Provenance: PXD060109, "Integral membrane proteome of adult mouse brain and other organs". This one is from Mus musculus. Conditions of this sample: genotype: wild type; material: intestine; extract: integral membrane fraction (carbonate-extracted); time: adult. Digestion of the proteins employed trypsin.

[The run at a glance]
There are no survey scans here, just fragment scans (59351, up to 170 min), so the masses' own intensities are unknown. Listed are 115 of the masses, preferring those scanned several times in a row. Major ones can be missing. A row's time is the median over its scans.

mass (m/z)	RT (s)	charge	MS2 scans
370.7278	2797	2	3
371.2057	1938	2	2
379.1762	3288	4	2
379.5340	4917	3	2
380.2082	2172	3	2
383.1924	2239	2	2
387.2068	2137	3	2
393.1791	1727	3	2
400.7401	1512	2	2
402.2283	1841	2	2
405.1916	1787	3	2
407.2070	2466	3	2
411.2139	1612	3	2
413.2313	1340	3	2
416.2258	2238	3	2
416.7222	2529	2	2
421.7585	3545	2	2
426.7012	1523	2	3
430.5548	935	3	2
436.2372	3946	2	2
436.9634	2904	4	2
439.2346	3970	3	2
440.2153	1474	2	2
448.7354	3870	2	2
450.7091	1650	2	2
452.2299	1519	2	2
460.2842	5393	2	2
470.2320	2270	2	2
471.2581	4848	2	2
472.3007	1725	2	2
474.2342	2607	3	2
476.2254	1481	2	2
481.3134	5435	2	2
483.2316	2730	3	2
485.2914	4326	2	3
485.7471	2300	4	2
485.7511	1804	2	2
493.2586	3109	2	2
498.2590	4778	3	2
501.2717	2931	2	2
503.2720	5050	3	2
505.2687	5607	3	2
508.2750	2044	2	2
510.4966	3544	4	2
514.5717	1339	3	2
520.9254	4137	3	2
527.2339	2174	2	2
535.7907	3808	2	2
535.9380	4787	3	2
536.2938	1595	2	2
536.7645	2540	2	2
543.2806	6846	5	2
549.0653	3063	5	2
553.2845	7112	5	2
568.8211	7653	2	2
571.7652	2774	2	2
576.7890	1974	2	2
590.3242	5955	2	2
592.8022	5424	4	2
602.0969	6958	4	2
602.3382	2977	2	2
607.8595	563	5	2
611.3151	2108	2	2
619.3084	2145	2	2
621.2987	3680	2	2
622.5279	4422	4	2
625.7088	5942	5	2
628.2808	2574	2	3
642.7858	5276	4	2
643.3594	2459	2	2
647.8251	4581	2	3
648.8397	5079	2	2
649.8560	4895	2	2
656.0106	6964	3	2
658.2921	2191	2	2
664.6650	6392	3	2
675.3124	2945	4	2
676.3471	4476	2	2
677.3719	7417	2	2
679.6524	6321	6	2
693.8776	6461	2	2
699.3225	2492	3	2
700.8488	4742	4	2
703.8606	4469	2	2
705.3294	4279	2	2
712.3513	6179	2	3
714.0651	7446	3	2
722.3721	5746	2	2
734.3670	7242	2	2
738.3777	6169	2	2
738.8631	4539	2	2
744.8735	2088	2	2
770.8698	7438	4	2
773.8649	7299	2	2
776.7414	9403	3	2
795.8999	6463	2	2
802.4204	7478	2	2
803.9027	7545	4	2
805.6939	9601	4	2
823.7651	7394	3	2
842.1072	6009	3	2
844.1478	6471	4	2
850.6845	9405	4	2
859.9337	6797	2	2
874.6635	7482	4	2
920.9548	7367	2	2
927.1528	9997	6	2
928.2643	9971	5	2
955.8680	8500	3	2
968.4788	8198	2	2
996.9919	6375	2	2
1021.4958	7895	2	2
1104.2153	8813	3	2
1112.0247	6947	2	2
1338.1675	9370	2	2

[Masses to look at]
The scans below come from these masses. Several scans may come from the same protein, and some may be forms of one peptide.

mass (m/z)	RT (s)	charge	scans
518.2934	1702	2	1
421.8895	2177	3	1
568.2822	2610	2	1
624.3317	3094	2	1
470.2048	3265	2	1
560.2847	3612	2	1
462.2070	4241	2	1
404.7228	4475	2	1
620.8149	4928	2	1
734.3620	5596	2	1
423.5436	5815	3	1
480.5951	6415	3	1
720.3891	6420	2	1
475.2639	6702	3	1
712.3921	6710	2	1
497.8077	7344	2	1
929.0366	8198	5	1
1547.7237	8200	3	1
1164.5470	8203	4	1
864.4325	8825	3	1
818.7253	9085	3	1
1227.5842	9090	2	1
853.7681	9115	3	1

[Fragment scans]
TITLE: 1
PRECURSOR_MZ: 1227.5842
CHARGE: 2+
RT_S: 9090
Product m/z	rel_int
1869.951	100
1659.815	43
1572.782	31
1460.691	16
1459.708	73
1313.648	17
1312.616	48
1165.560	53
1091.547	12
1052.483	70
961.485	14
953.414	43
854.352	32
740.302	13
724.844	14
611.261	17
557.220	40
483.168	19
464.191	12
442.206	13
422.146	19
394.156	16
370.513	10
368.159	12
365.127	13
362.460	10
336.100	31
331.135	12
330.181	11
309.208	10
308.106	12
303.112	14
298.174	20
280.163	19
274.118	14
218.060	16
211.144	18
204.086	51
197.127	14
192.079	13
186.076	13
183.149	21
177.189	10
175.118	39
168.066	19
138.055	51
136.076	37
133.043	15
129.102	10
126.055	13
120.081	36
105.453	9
Fragment annotation: 120.08: imm. F | 133.04: imm. C(cam) | 136.08: imm. Y | 175.12: y1 | 183.15: internal PL-CO | 211.14: internal PL | 218.06: b2 | 280.16: internal PLS-H2O | 298.17: internal PLS | 308.11: internal C[Carbamidomethyl]F | 365.13: b3 | 368.16: internal FGY | 394.16: a4 | 422.15: b4 | 464.19: y3 | 611.26: y4 | 740.30: y5 | 854.35: y6 | 953.41: y7 | 1052.48: y8 | 1165.56: y9 | 1312.62: y10 | 1459.71: y11 | 1572.78: y12 | 1659.82: y13 | 1869.95: y15
Peptide: GC[Carbamidomethyl]FGYPLSIFFIVVNEFC[Carbamidomethyl]ER [confident]

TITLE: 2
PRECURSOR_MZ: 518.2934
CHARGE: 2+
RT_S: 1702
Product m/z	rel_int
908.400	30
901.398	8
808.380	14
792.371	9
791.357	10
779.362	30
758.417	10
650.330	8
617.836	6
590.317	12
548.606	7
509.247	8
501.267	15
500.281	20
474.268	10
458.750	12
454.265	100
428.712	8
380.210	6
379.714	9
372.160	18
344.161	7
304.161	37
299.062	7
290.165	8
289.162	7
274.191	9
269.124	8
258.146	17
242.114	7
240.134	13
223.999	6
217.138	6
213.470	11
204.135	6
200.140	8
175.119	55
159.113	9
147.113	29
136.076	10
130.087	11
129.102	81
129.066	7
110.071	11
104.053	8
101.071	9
Fragment annotation: -
Peptide: no confident match

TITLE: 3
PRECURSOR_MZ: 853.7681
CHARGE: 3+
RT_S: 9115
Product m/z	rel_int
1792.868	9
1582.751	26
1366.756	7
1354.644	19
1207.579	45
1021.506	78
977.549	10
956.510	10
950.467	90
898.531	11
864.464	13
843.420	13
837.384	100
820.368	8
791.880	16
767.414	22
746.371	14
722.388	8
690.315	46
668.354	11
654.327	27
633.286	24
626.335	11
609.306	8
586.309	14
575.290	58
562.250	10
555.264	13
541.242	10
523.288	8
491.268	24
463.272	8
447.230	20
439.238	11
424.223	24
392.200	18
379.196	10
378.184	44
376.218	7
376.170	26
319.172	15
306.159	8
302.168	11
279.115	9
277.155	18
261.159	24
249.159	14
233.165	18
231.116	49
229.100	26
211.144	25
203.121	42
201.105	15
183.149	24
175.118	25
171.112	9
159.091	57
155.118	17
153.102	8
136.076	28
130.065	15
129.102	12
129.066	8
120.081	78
Fragment annotation: 120.08: imm. F | 136.08: imm. Y | 159.09: imm. W | 175.12: y1 | 183.15: internal IP-CO | 201.11: internal PM-CO | 203.12: a2 | 211.14: internal IP | 229.10: internal PM | 231.12: b2 | 233.17: internal FL-CO | 249.16: internal LY-CO | 261.16: internal FL | 277.16: internal LY | 279.12: internal MF | 319.17: y3 | 376.17: internal PMF | 378.18: b3 | 392.20: internal MFL | 424.22: internal FLY | 439.24: internal PLPM | 447.23: y4 | 463.27: a4 | 491.27: b4 | 555.26: internal MFLY | 562.25: internal PMFW | 575.29: y5 | 586.31: internal PLPMF | 626.34: a5 | 633.29: internal PMFWA | 654.33: b5 | 690.32: y6 | 746.37: internal PMFWAL | 767.41: b6 | 791.88: y13^2+ | 837.38: y7 | 864.46: b7 | 950.47: y8 | 977.55: b8 | 1021.51: y9 | 1207.58: y10 | 1354.64: y11 | 1582.75: y13 | 1792.87: y15
Peptide: VMFLYIPLPMFWALFDQQGSR [confident]

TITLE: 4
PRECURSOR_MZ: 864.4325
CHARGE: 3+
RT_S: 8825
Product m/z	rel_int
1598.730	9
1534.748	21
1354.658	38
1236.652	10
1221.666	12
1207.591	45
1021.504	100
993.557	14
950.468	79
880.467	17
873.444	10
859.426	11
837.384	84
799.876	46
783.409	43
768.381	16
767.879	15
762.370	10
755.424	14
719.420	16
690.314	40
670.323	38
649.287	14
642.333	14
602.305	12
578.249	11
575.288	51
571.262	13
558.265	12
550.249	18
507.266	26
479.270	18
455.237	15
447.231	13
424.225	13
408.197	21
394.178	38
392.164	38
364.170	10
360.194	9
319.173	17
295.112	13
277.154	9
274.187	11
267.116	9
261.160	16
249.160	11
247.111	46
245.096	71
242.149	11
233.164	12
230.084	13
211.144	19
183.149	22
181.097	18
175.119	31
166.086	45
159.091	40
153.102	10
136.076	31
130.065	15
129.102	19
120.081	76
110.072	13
Compared with scan 3, the neutral mass is about 31.99 Da heavier. Shared peaks include that scan's y4, y5, y6, y7, y8, y9, y10 and y11.
Fragment annotation: 120.08: imm. F | 136.08: imm. Y | 159.09: imm. W | 175.12: y1 | 183.15: internal IP-CO | 211.14: internal IP | 233.16: internal FL-CO | 245.10: internal PM[Oxidation] | 247.11: b2 | 249.16: internal LY-CO | 261.16: internal FL | 267.12: internal M[Oxidation]F-CO | 277.15: internal LY | 295.11: internal M[Oxidation]F | 319.17: y3 | 392.16: internal PM[Oxidation]F | 394.18: b3 | 408.20: internal M[Oxidation]FL | 424.23: internal FLY | 447.23: y4 | 479.27: a4 | 507.27: b4 | 558.27: y5-NH3 | 571.26: internal M[Oxidation]FLY | 575.29: y5 | 642.33: a5 | 670.32: b5 | 690.31: y6 | 767.88: y13-CH4SO^2+ | 768.38: y13-CH4SO^2+ iso1 | 783.41: b6 | 799.88: y13^2+ | 837.38: y7 | 880.47: b7 | 950.47: y8 | 993.56: b8 | 1021.50: y9 | 1207.59: y10 | 1354.66: y11 | 1534.75: y13-CH4SO | 1598.73: y13
Peptide: VM[Oxidation]FLYIPLPM[Oxidation]FWALFDQQGSR [confident]

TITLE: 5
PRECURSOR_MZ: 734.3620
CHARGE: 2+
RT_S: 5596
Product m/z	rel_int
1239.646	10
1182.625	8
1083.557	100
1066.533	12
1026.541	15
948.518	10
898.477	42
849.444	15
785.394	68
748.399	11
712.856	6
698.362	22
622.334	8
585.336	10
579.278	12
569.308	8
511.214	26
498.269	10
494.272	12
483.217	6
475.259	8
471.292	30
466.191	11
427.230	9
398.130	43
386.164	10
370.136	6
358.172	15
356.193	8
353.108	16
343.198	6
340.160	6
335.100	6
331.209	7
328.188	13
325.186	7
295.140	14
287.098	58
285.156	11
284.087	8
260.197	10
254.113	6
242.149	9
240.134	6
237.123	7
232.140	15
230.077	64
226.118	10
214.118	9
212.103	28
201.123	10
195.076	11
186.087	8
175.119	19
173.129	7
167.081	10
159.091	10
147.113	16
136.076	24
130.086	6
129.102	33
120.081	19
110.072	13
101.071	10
Fragment annotation: -
Peptide: unidentified
Some peaks fit a peptide that may have been co-isolated: AAAAAAAAAAAAAAAGAAGK (2+), giving 147.11: y1 | 214.12: b3 | 285.16: b4 | 356.19: b5 | 427.23: b6 | 498.27: b7 | 569.31: b8

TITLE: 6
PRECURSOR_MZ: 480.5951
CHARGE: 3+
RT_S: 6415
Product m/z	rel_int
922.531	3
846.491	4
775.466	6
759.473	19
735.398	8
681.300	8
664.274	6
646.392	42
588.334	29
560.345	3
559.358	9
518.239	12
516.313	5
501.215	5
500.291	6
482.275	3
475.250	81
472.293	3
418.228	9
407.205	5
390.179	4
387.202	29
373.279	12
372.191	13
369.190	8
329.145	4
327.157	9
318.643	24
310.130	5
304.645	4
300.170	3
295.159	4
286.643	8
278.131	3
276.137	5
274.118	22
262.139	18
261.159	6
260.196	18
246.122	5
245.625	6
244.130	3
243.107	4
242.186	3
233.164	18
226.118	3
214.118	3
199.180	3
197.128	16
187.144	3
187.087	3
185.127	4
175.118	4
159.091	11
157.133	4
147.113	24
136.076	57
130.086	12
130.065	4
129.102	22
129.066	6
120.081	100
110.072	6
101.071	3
Fragment annotation: 101.07: imm. Q | 129.10: y1-H2O | 130.09: y1-NH3 | 136.08: imm. Y | 147.11: y1 | 159.09: imm. W | 187.14: y3^2+ | 242.19: y2-H2O | 260.20: y2 | 276.14: b2 | 369.19: internal LSW-H2O | 373.28: y3 | 387.20: internal LSW | 390.18: b3 | 501.22: b4-NH3 | 518.24: b4 | 559.36: y4 | 646.39: y5 | 664.27: b5-NH3 | 681.30: b5 | 759.47: y6 | 922.53: y7
Peptide: M[Oxidation]KNQYLSWLIK [confident]

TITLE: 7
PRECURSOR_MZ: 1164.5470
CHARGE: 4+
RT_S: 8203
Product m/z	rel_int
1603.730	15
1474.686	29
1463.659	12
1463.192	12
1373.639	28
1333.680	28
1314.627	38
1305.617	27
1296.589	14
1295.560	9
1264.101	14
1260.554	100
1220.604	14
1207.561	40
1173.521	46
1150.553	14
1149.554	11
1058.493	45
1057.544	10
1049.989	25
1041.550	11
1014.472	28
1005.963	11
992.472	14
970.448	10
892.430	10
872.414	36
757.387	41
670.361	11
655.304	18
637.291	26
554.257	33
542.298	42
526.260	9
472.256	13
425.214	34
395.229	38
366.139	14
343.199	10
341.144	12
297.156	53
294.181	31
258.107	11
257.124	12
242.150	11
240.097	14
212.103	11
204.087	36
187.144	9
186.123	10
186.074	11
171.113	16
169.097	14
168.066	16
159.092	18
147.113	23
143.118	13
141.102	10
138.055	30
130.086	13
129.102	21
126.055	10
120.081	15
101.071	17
Fragment annotation: -
Peptide: unknown

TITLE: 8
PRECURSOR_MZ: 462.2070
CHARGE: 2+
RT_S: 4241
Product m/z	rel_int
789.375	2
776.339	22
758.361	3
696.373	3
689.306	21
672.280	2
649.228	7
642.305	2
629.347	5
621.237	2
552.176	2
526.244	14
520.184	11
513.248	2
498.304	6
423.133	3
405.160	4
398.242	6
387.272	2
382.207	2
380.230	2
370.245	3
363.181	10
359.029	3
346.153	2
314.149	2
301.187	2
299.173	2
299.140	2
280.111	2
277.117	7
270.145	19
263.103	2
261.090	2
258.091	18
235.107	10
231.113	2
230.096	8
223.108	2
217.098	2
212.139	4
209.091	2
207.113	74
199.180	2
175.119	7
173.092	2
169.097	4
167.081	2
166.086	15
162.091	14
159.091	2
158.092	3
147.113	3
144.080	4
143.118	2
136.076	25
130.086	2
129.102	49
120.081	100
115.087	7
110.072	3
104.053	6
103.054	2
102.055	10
Fragment annotation: 104.05: imm. M | 120.08: imm. F | 136.08: imm. Y | 158.09: y1-NH3 | 175.12: y1 | 207.11: a2 | 217.10: b2-H2O | 235.11: b2 | 346.15: y3-NH3 | 363.18: y3 | 526.24: y4 | 672.28: y5-NH3 | 689.31: y5 | 776.34: y6
Peptide: FSYYGMR [confident]

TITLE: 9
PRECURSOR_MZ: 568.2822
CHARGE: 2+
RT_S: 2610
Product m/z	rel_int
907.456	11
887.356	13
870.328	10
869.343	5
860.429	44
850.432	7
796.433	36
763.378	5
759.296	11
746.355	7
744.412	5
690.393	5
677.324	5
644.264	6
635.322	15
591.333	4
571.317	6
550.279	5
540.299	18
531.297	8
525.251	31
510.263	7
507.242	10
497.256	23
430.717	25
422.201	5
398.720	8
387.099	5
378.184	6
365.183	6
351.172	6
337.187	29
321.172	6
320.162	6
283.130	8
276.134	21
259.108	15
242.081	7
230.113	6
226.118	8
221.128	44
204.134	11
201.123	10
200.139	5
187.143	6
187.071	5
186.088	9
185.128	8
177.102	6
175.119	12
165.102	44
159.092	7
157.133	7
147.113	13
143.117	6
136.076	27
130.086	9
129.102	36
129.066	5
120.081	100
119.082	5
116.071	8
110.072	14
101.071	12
Fragment annotation: 101.07: imm. Q | 120.08: imm. F | 129.10: y1-H2O | 130.09: y1-NH3 | 147.11: y1 | 204.13: y2 | 259.11: b2-NH3 | 276.13: b2 | 351.17: y3 | 398.72: y8-CH4SO^2+ | 422.20: y8-NH3^2+ | 430.72: y8^2+ | 510.26: internal PQGNI | 571.32: y6-CH4SO | 635.32: y6 | 746.36: y7-NH3 | 763.38: y7 | 796.43: y8-CH4SO | 860.43: y8
Peptide: FQPQGNIM[Oxidation]GK [confident]

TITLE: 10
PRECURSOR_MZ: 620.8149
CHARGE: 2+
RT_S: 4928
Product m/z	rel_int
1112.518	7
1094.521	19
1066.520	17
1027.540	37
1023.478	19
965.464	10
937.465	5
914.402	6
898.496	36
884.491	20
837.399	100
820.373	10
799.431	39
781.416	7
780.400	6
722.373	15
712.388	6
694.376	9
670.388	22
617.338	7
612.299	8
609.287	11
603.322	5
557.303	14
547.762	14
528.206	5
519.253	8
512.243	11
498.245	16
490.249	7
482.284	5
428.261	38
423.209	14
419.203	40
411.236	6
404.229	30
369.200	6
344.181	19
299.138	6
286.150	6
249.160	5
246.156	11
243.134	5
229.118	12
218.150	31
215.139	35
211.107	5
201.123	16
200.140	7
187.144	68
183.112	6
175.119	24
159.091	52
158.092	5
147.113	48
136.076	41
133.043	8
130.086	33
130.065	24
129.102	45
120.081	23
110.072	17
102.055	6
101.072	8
Fragment annotation: 102.06: imm. E | 110.07: imm. H | 129.10: y1-H2O | 130.09: y1-NH3 | 147.11: y1 | 159.09: imm. W | 200.14: y2-H2O | 201.12: y2-NH3 | 218.15: y2 | 229.12: internal LD | 286.15: b2 | 404.23: y3 | 419.20: b6^2+ | 423.21: b3 | 512.24: b7^2+ | 519.25: y4 | 547.76: b8^2+ | 609.29: b4 | 612.30: prec-NH3^2+ | 694.38: a5 | 722.37: b5 | 820.37: b6-NH3 | 837.40: b6 | 937.47: y7-H2O | 1023.48: b7 | 1066.52: a8 | 1094.52: b8
Peptide: REHWLDWAK [confident]
Looks chimeric with: TLEVEIEPGVR (2+), giving 175.12: y1 | 215.14: b2 | 344.18: b3 | 428.26: y4 | 557.30: y5 | 670.39: y6 | 799.43: y7 | 898.50: y8 | 1027.54: y9

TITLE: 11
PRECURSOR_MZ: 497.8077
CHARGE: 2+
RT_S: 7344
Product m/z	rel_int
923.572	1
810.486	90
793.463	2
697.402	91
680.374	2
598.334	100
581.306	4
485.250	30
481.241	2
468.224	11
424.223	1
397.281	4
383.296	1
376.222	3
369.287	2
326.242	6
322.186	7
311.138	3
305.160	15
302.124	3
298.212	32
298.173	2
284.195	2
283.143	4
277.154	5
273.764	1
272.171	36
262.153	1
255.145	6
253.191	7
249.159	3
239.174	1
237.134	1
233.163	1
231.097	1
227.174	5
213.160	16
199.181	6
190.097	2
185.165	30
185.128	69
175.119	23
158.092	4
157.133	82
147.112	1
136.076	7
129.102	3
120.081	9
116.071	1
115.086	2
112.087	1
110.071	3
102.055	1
Fragment annotation: 112.09: imm. R-NH3 | 120.08: imm. F | 136.08: imm. Y | 157.13: a2 | 158.09: y1-NH3 | 175.12: y1 | 185.13: b2 | 185.17: internal LV-CO | 199.18: internal LL-CO | 213.16: internal LV | 227.17: internal LL | 249.16: internal LY-CO | 277.15: internal LY | 283.14: internal YF-CO | 298.21: b3 | 305.16: y2-NH3 | 311.14: internal YF | 322.19: y2 | 326.24: internal LLV | 369.29: a4 | 376.22: internal VLY | 397.28: b4 | 424.22: internal LYF | 468.22: y3-NH3 | 485.25: y3 | 581.31: y4-NH3 | 598.33: y4 | 680.37: y5-NH3 | 697.40: y5 | 793.46: y6-NH3 | 810.49: y6 | 923.57: y7
Peptide: ALLVLYFR [confident]

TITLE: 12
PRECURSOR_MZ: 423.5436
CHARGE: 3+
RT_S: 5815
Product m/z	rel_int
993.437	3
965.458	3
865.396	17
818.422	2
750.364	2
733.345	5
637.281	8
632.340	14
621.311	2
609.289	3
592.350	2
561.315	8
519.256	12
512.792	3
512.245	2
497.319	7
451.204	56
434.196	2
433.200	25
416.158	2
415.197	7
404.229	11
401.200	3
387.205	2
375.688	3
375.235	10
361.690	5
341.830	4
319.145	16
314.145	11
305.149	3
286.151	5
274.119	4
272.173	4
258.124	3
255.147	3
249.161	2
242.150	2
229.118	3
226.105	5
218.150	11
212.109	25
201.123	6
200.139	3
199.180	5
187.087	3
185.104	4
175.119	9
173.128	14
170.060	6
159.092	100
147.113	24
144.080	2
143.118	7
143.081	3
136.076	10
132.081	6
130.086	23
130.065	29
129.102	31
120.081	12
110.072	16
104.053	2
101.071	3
Relative to scan 10, the neutral mass is about 27.99 Da heavier. The peaks in common include that scan's y1, y2, y3 and y4. Moved by the same mass: that scan's b2 to 314.15, b3 to 451.20, b4 to 637.28, b5 to 750.36, b6 to 865.40.
Fragment annotation: 110.07: imm. H | 129.10: y1-H2O | 130.09: y1-NH3 | 147.11: y1 | 159.09: imm. W | 185.10: b1 | 200.14: y2-H2O | 201.12: y2-NH3 | 218.15: y2 | 226.11: b3^2+ | 229.12: internal LD | 258.12: internal WA | 286.15: a2 | 314.15: b2 | 319.15: b4^2+ | 375.69: b5^2+ | 387.21: y3-NH3 | 401.20: y6-NH3^2+ | 404.23: y3 | 415.20: internal WLD | 433.20: b6^2+ | 451.20: b3 | 519.26: y4 | 609.29: a4 | 632.34: y5 | 637.28: b4 | 733.35: b5-NH3 | 750.36: b5 | 818.42: y6 | 865.40: b6
Peptide: [Formyl]-REHWLDWAK [probable]

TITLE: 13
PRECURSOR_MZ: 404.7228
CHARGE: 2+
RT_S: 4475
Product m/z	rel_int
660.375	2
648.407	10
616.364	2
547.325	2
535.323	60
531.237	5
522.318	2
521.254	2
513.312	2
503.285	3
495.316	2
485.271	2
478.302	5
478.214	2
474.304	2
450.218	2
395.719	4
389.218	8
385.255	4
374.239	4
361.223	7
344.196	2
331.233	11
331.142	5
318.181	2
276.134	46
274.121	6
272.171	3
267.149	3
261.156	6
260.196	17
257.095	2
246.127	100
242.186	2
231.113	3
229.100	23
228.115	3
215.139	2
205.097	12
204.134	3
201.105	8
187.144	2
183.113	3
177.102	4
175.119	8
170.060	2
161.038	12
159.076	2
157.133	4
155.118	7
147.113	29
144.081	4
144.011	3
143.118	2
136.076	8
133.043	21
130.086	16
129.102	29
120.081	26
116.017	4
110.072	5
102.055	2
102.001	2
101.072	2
Fragment annotation: 120.08: imm. F | 129.10: y1-H2O | 130.09: y1-NH3 | 133.04: a1 | 147.11: y1 | 177.10: internal GF-CO | 205.10: internal GF | 242.19: y2-H2O | 246.13: a2 | 260.20: y2 | 274.12: b2 | 276.13: internal GFA | 318.18: internal IGF | 331.14: b3 | 331.23: y3 | 389.22: internal IGFA | 395.72: prec-H2O^2+ | 450.22: a4 | 478.21: b4 | 478.30: y4 | 531.24: b5-H2O | 535.32: y5 | 648.41: y6
Peptide: C[Carbamidomethyl]IGFAIK [confident]
Looks chimeric with: GVKPITLELGGK (3+), giving 204.13: y2 | 261.16: y3 | 374.24: y4 | 503.29: y5 | 616.36: y6

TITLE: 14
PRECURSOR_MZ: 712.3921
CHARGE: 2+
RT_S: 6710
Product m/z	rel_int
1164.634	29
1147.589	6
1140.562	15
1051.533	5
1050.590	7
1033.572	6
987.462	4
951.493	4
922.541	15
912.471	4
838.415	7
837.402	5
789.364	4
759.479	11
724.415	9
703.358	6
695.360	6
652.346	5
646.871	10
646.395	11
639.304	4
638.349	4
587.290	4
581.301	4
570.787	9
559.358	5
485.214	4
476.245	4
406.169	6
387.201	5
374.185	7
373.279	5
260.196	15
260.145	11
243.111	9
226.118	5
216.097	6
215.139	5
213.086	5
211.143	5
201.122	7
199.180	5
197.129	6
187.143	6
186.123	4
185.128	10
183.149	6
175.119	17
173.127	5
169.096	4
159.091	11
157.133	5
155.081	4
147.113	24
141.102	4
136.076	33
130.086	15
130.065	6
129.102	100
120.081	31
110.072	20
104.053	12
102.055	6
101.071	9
Relative to scan 6, the neutral mass is about 15.99 Da lighter. Shared peaks include that scan's y1, y2, y3, y4, y5, y6 and y7. Moved by the same mass: scan 6's b2 to 260.15, b3 to 374.19.
Fragment annotation: 101.07: imm. Q | 104.05: imm. M | 129.10: y1-H2O | 130.09: y1-NH3 | 136.08: imm. Y | 147.11: y1 | 159.09: imm. W | 260.15: b2 | 260.20: y2 | 373.28: y3 | 374.19: b3 | 387.20: internal LSW | 406.17: internal NQY | 485.21: b4-NH3 | 559.36: y4 | 638.35: y10-NH3^2+ | 646.40: y5 | 646.87: y10^2+ | 759.48: y6 | 922.54: y7 | 1033.57: y8-NH3 | 1050.59: y8 | 1164.63: y9
Peptide: MKNQYLSWLIK [confident]

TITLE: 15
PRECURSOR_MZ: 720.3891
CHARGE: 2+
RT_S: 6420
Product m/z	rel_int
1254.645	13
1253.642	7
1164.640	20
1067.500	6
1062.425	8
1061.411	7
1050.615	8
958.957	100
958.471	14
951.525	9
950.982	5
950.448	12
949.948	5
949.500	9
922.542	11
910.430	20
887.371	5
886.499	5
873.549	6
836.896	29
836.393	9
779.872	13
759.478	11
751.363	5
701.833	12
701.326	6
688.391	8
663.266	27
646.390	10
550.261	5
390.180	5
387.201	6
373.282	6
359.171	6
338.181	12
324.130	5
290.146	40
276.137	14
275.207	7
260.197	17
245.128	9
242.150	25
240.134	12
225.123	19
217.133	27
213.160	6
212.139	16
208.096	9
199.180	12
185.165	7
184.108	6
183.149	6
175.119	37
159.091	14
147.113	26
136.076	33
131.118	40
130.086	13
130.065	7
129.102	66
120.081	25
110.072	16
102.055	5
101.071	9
Same neutral mass as scan 6, in a different charge state and at about the same time. Shared peaks include scan 6's b2, b3, y1, y2, y3, y5, y6 and y7.
Fragment annotation: 101.07: imm. Q | 129.10: y1-H2O | 130.09: y1-NH3 | 136.08: imm. Y | 147.11: y1 | 159.09: imm. W | 212.14: b2-CH4SO | 260.20: y2 | 276.14: b2 | 373.28: y3 | 387.20: internal LSW | 390.18: b3 | 646.39: y5 | 688.39: prec-CH4SO^2+ | 759.48: y6 | 922.54: y7 | 1067.50: b8 | 1164.64: y9
Peptide: M[Oxidation]KNQYLSWLIK [confident]

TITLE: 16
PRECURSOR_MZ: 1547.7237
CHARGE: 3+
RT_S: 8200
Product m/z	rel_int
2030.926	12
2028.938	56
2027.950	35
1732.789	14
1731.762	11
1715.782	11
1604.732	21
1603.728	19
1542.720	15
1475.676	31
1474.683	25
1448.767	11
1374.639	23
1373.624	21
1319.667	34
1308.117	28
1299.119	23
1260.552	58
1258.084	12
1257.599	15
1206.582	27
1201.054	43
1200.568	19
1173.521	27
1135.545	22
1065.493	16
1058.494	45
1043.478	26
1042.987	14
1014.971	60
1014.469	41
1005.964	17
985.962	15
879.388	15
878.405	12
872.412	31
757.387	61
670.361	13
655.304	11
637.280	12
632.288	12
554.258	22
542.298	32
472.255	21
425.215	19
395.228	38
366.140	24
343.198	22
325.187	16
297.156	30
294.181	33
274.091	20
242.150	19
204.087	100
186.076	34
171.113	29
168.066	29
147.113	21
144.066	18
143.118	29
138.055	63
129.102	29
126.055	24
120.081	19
Fragment annotation: 120.08: imm. F | 129.10: y1-H2O | 143.12: a2 | 147.11: y1 | 171.11: b2 | 242.15: b3 | 294.18: y2 | 297.16: internal PAQ | 325.19: b4-H2O | 343.20: b4 | 395.23: y3 | 425.22: internal PAQQ | 472.26: b5-H2O | 542.30: y4 | 554.26: internal PAQQE | 632.29: b6-H2O | 655.30: internal PAQQET | 670.36: y5 | 757.39: y6 | 872.41: y7 | 878.41: b8 | 1005.96: y17-NH3^2+ | 1014.47: y17^2+ | 1014.97: y17^2+ iso1 | 1042.99: b18^2+ | 1058.49: y8 | 1135.55: b10 | 1173.52: y9 | 1206.58: b11 | 1260.55: y10 | 1319.67: b12 | 1373.62: y11 | 1374.64: y11 iso1 | 1474.68: y12 | 1475.68: y25^2+ | 1603.73: y13 | 1604.73: y13 iso1 | 2027.95: y17 | 2028.94: y17 iso1
Peptide: GLATFC[Carbamidomethyl]LDKEALKDEYDDLSDLTPAQQETLSDWDSQFTFK [confident]

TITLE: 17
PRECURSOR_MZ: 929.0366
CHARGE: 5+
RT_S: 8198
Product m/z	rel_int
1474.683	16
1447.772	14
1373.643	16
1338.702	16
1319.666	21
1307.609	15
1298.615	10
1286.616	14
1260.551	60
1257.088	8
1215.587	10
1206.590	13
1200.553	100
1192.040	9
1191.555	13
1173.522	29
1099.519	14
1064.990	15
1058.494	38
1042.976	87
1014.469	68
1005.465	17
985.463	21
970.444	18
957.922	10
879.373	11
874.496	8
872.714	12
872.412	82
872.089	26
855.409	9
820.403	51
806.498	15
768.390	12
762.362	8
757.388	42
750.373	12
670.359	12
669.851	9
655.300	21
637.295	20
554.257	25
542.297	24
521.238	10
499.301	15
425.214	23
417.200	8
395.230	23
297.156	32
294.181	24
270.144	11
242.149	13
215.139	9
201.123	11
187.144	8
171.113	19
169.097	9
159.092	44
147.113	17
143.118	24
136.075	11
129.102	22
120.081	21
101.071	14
The same neutral mass as scan 16, in a different charge state and at about the same time. Shared peaks include scan 16's y6, y7, y8, y9, y10, y11, y12 and y17^2+.
Fragment annotation: 101.07: imm. Q | 120.08: imm. F | 129.10: y1-H2O | 136.08: imm. Y | 143.12: a2 | 147.11: y1 | 159.09: imm. W | 169.10: internal PA | 171.11: b2 | 187.14: internal LT-CO | 201.12: internal LS | 215.14: internal LT | 242.15: b3 | 270.14: internal TPA | 294.18: y2 | 297.16: internal PAQ | 395.23: y3 | 417.20: internal SDLT | 425.21: internal PAQQ | 521.24: y8-NH3^2+ | 542.30: y4 | 554.26: internal PAQQE | 655.30: internal PAQQET | 670.36: y5 | 757.39: y6 | 762.36: b20^3+ | 872.41: y7 | 985.46: b17^2+ | 1005.47: y17-H2O^2+ | 1014.47: y17^2+ | 1042.98: b18^2+ | 1058.49: y8 | 1064.99: y18^2+ | 1099.52: b19^2+ | 1173.52: y9 | 1192.04: b21-NH3^2+ | 1200.55: b21^2+ | 1206.59: b11 | 1257.09: b22^2+ | 1260.55: y10 | 1298.62: b23-H2O^2+ | 1307.61: b23^2+ | 1319.67: b12 | 1373.64: y11 | 1447.77: b13 | 1474.68: y12
Peptide: GLATFC[Carbamidomethyl]LDKEALKDEYDDLSDLTPAQQETLSDWDSQFTFK [confident]

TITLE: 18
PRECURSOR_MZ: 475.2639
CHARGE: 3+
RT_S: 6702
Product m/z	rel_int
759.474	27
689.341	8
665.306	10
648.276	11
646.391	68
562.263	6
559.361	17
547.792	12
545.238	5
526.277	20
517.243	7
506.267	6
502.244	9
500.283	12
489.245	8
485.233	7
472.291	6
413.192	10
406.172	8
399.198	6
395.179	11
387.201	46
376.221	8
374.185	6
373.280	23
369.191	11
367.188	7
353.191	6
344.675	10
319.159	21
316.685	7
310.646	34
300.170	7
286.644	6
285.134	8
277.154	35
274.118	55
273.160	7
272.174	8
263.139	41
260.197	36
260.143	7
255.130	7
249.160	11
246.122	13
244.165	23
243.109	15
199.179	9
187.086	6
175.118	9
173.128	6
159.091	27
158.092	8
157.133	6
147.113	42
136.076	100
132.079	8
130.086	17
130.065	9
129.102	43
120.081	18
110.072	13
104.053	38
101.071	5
Same neutral mass as scan 14, in a different charge state and at about the same time. The peaks in common include that scan's b2, b3, y1, y2, y3, y4, y5 and y6.
Fragment annotation: 101.07: imm. Q | 104.05: imm. M | 129.10: y1-H2O | 130.09: y1-NH3 | 136.08: imm. Y | 147.11: y1 | 159.09: imm. W | 243.11: b4-NH3^2+ | 246.12: internal SW-CO | 249.16: internal YL-CO | 260.14: b2 | 260.20: y2 | 272.17: internal WL-CO | 274.12: internal SW | 277.15: internal YL | 300.17: internal WL | 369.19: internal LSW-H2O | 373.28: y3 | 374.19: b3 | 387.20: internal LSW | 406.17: internal NQY | 500.28: internal LSWL | 502.24: b4 | 559.36: y4 | 646.39: y5 | 648.28: b5-NH3 | 665.31: b5 | 759.47: y6
Peptide: MKNQYLSWLIK [confident]

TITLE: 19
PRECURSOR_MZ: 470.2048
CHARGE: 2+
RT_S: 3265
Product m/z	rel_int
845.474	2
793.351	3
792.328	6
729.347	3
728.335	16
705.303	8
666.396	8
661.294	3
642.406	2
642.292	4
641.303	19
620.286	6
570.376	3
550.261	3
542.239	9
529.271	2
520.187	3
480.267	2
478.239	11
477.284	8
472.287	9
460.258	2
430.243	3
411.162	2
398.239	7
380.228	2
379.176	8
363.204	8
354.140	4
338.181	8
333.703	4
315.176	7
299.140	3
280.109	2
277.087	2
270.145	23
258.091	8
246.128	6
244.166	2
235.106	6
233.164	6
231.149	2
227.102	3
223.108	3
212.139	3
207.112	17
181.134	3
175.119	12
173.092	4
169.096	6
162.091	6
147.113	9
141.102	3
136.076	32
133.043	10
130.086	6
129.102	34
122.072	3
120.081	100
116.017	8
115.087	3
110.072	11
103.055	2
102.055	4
Against scan 8, this peptide measures about 16.00 Da heavier. Recurring here: scan 8's b2 and y1. Moved by the same mass: that scan's y3 to 379.18, y4 to 542.24, y5 to 705.30, y6 to 792.33.
Fragment annotation: 120.08: imm. F | 136.08: imm. Y | 175.12: y1 | 207.11: a2 | 235.11: b2 | 315.18: y3-CH4SO | 379.18: y3 | 478.24: y4-CH4SO | 542.24: y4 | 641.30: y5-CH4SO | 705.30: y5 | 728.34: y6-CH4SO | 792.33: y6
Peptide: FSYYGM[Oxidation]R [confident]

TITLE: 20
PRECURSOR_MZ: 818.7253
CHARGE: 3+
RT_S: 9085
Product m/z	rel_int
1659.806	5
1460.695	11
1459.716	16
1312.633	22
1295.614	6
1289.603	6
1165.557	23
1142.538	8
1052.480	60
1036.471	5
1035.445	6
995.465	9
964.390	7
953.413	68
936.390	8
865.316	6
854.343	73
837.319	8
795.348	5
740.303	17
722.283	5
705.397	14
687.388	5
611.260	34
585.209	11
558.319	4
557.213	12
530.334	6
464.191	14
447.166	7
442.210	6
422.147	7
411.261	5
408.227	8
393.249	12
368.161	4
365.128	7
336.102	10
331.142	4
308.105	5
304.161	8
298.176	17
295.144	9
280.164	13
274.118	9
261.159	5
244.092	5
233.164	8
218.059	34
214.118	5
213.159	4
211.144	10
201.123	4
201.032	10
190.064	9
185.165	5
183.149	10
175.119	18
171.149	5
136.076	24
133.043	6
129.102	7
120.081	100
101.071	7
Same neutral mass as scan 1, in a different charge state and at about the same time. Shared peaks include that scan's y5, y6, y7, y8, y9, y10, y11 and y13.
Fragment annotation: 120.08: imm. F | 133.04: imm. C(cam) | 136.08: imm. Y | 175.12: y1 | 183.15: internal PL-CO | 185.17: internal IV-CO | 190.06: a2 | 201.12: internal LS | 211.14: internal PL | 213.16: internal IV | 214.12: internal VN | 218.06: b2 | 233.16: internal IF-CO | 244.09: internal NE | 261.16: internal IF | 280.16: internal PLS-H2O | 295.14: internal FF | 298.18: internal PLS | 304.16: y2 | 308.11: internal C[Carbamidomethyl]F | 365.13: b3 | 368.16: internal FGY | 408.23: internal IFF | 411.26: internal PLSI | 422.15: b4 | 447.17: y3-NH3 | 464.19: y3 | 557.21: a5 | 585.21: b5 | 611.26: y4 | 705.40: internal PLSIFF | 722.28: y5-H2O | 740.30: y5 | 795.35: b7 | 837.32: y6-NH3 | 854.34: y6 | 936.39: y7-NH3 | 953.41: y7 | 995.47: b9 | 1035.45: y8-NH3 | 1052.48: y8 | 1142.54: b10 | 1165.56: y9 | 1289.60: b11 | 1295.61: y10-NH3 | 1312.63: y10 | 1459.72: y11 | 1659.81: y13
Peptide: GC[Carbamidomethyl]FGYPLSIFFIVVNEFC[Carbamidomethyl]ER [confident]

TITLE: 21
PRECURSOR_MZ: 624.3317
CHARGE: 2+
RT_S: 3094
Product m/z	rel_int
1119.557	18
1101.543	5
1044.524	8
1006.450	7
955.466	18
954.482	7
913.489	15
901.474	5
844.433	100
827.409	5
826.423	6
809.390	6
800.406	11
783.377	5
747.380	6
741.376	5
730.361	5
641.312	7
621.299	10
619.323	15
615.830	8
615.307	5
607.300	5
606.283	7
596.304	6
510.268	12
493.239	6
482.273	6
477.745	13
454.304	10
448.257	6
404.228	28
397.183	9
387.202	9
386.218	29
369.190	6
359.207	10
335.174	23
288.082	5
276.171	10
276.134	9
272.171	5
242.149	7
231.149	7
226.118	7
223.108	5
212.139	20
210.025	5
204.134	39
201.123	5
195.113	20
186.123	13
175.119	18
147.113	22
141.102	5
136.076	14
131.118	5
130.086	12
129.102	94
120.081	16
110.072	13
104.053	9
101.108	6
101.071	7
Fragment annotation: 101.07: imm. Q | 101.11: a1 | 104.05: imm. M | 120.08: imm. F | 129.10: y1-H2O | 130.09: y1-NH3 | 147.11: y1 | 186.12: y2-H2O | 204.13: y2 | 226.12: internal QP | 276.13: internal FQ | 276.17: b2 | 335.17: y3 | 386.22: b3-H2O | 387.20: b3-NH3 | 397.18: internal PQGN | 404.23: b3 | 448.26: y4 | 510.27: internal PQGNI | 619.32: y6 | 730.36: y7-NH3 | 747.38: y7 | 783.38: b7-NH3 | 800.41: b7 | 827.41: y8-NH3 | 844.43: y8 | 913.49: b8 | 955.47: y9-NH3 | 1044.52: b9 | 1101.54: b10 | 1119.56: y10
Peptide: KFQPQGNIMGK [confident]

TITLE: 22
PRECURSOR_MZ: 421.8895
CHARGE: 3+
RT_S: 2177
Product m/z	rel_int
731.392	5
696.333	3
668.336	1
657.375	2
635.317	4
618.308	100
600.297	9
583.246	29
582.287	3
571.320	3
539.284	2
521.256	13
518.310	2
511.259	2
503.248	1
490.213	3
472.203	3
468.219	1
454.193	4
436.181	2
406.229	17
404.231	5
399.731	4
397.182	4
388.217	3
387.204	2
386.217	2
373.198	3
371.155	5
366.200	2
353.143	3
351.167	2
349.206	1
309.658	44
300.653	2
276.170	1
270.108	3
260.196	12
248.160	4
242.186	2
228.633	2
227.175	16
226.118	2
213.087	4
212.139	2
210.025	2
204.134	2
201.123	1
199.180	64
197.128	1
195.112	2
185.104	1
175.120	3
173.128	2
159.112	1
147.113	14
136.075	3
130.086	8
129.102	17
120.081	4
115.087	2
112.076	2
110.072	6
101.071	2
Compared with scan 21, the neutral mass is about 16.00 Da heavier. Recurring here: that scan's b2, b3, y1 and y2. Moved by the same mass: scan 21's y3 to 351.17, y6 to 635.32.
Fragment annotation: 101.07: imm. Q | 120.08: imm. F | 129.10: y1-H2O | 130.09: y1-NH3 | 147.11: y1 | 204.13: y2 | 276.17: b2 | 351.17: y3 | 386.22: b3-H2O | 387.20: b3-NH3 | 404.23: b3 | 571.32: y6-CH4SO | 635.32: y6
Peptide: KFQPQGNIM[Oxidation]GK [probable]
Looks chimeric with: ILPDGTTK (2+), giving 227.18: b2 | 248.16: y2 | 349.21: y3 | 406.23: y4 | 521.26: y5 | 618.31: y6 | 731.39: y7

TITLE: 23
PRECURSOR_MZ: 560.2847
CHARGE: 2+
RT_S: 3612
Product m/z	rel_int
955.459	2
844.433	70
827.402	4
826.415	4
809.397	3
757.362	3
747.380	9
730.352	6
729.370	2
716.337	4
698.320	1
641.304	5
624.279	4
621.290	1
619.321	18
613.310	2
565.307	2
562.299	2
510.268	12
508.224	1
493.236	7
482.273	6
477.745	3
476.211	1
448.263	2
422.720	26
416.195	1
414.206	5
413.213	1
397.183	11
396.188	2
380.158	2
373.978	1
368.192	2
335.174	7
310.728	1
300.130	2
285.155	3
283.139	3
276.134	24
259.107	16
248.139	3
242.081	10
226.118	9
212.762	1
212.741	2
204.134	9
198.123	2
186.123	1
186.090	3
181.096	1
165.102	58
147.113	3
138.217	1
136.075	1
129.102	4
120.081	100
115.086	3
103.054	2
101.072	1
Compared with scan 9, this peptide measures about 15.99 Da lighter. Recurring here: that scan's b2, y1 and y2. Moved by the same mass, divided by the ion's charge: that scan's y3 to 335.17, y6 to 619.32, y7 to 747.38, y8 to 844.43, y8^2+ to 422.72.
Fragment annotation: 101.07: imm. Q | 120.08: imm. F | 129.10: y1-H2O | 147.11: y1 | 186.12: y2-H2O | 198.12: internal QP-CO | 204.13: y2 | 226.12: internal QP | 248.14: a2 | 259.11: b2-NH3 | 276.13: b2 | 283.14: internal PQG | 285.16: internal GNI | 300.13: internal QGN | 335.17: y3 | 397.18: internal PQGN | 413.21: internal QGNI | 414.21: y8-NH3^2+ | 416.20: internal GNIM | 422.72: y8^2+ | 510.27: internal PQGNI | 562.30: y5 | 619.32: y6 | 641.30: internal PQGNIM | 730.35: y7-NH3 | 747.38: y7 | 827.40: y8-NH3 | 844.43: y8
Peptide: FQPQGNIMGK [confident]

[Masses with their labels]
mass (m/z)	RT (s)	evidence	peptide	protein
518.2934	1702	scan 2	unassigned	-
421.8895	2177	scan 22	KFQPQGNIM[Oxidation]GK	Slc15a1
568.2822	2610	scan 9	FQPQGNIM[Oxidation]GK	Slc15a1
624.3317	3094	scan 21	KFQPQGNIMGK	Slc15a1
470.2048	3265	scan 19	FSYYGM[Oxidation]R	Slc15a1
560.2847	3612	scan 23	FQPQGNIMGK	Slc15a1
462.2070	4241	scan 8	FSYYGMR	Slc15a1
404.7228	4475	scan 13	C[Carbamidomethyl]IGFAIK	Slc15a1
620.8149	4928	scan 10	REHWLDWAK	Slc15a1
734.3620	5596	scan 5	unassigned	-
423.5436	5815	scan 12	[Formyl]-REHWLDWAK	Slc15a1
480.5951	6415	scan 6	M[Oxidation]KNQYLSWLIK	Aadac
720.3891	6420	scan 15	M[Oxidation]KNQYLSWLIK	Aadac
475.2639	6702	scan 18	MKNQYLSWLIK	Aadac
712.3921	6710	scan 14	MKNQYLSWLIK	Aadac
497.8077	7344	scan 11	ALLVLYFR	Slc15a1
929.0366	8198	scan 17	GLATFC[Carbamidomethyl]LDKEALKDEYDDLSDLTPAQQETLSDWDSQFTFK	Pgrmc1
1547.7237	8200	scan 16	GLATFC[Carbamidomethyl]LDKEALKDEYDDLSDLTPAQQETLSDWDSQFTFK	Pgrmc1
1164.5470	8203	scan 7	unassigned	-
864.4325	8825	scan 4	VM[Oxidation]FLYIPLPM[Oxidation]FWALFDQQGSR	Slc15a1
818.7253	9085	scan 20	GC[Carbamidomethyl]FGYPLSIFFIVVNEFC[Carbamidomethyl]ER	Slc15a1
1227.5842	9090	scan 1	GC[Carbamidomethyl]FGYPLSIFFIVVNEFC[Carbamidomethyl]ER	Slc15a1
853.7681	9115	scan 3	VMFLYIPLPMFWALFDQQGSR	Slc15a1

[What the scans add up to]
- Scans 1, 3, 4, 8, 9, 10, 11, 12, 13, 19, 20, 21, 22 and 23: 8 peptides of Solute carrier family 15 member 1 (Slc15a1, Q9JIP7). These scans cover residues 8-42, 225-235, 239-245, 258-266 and 283-303 of its 709 residues.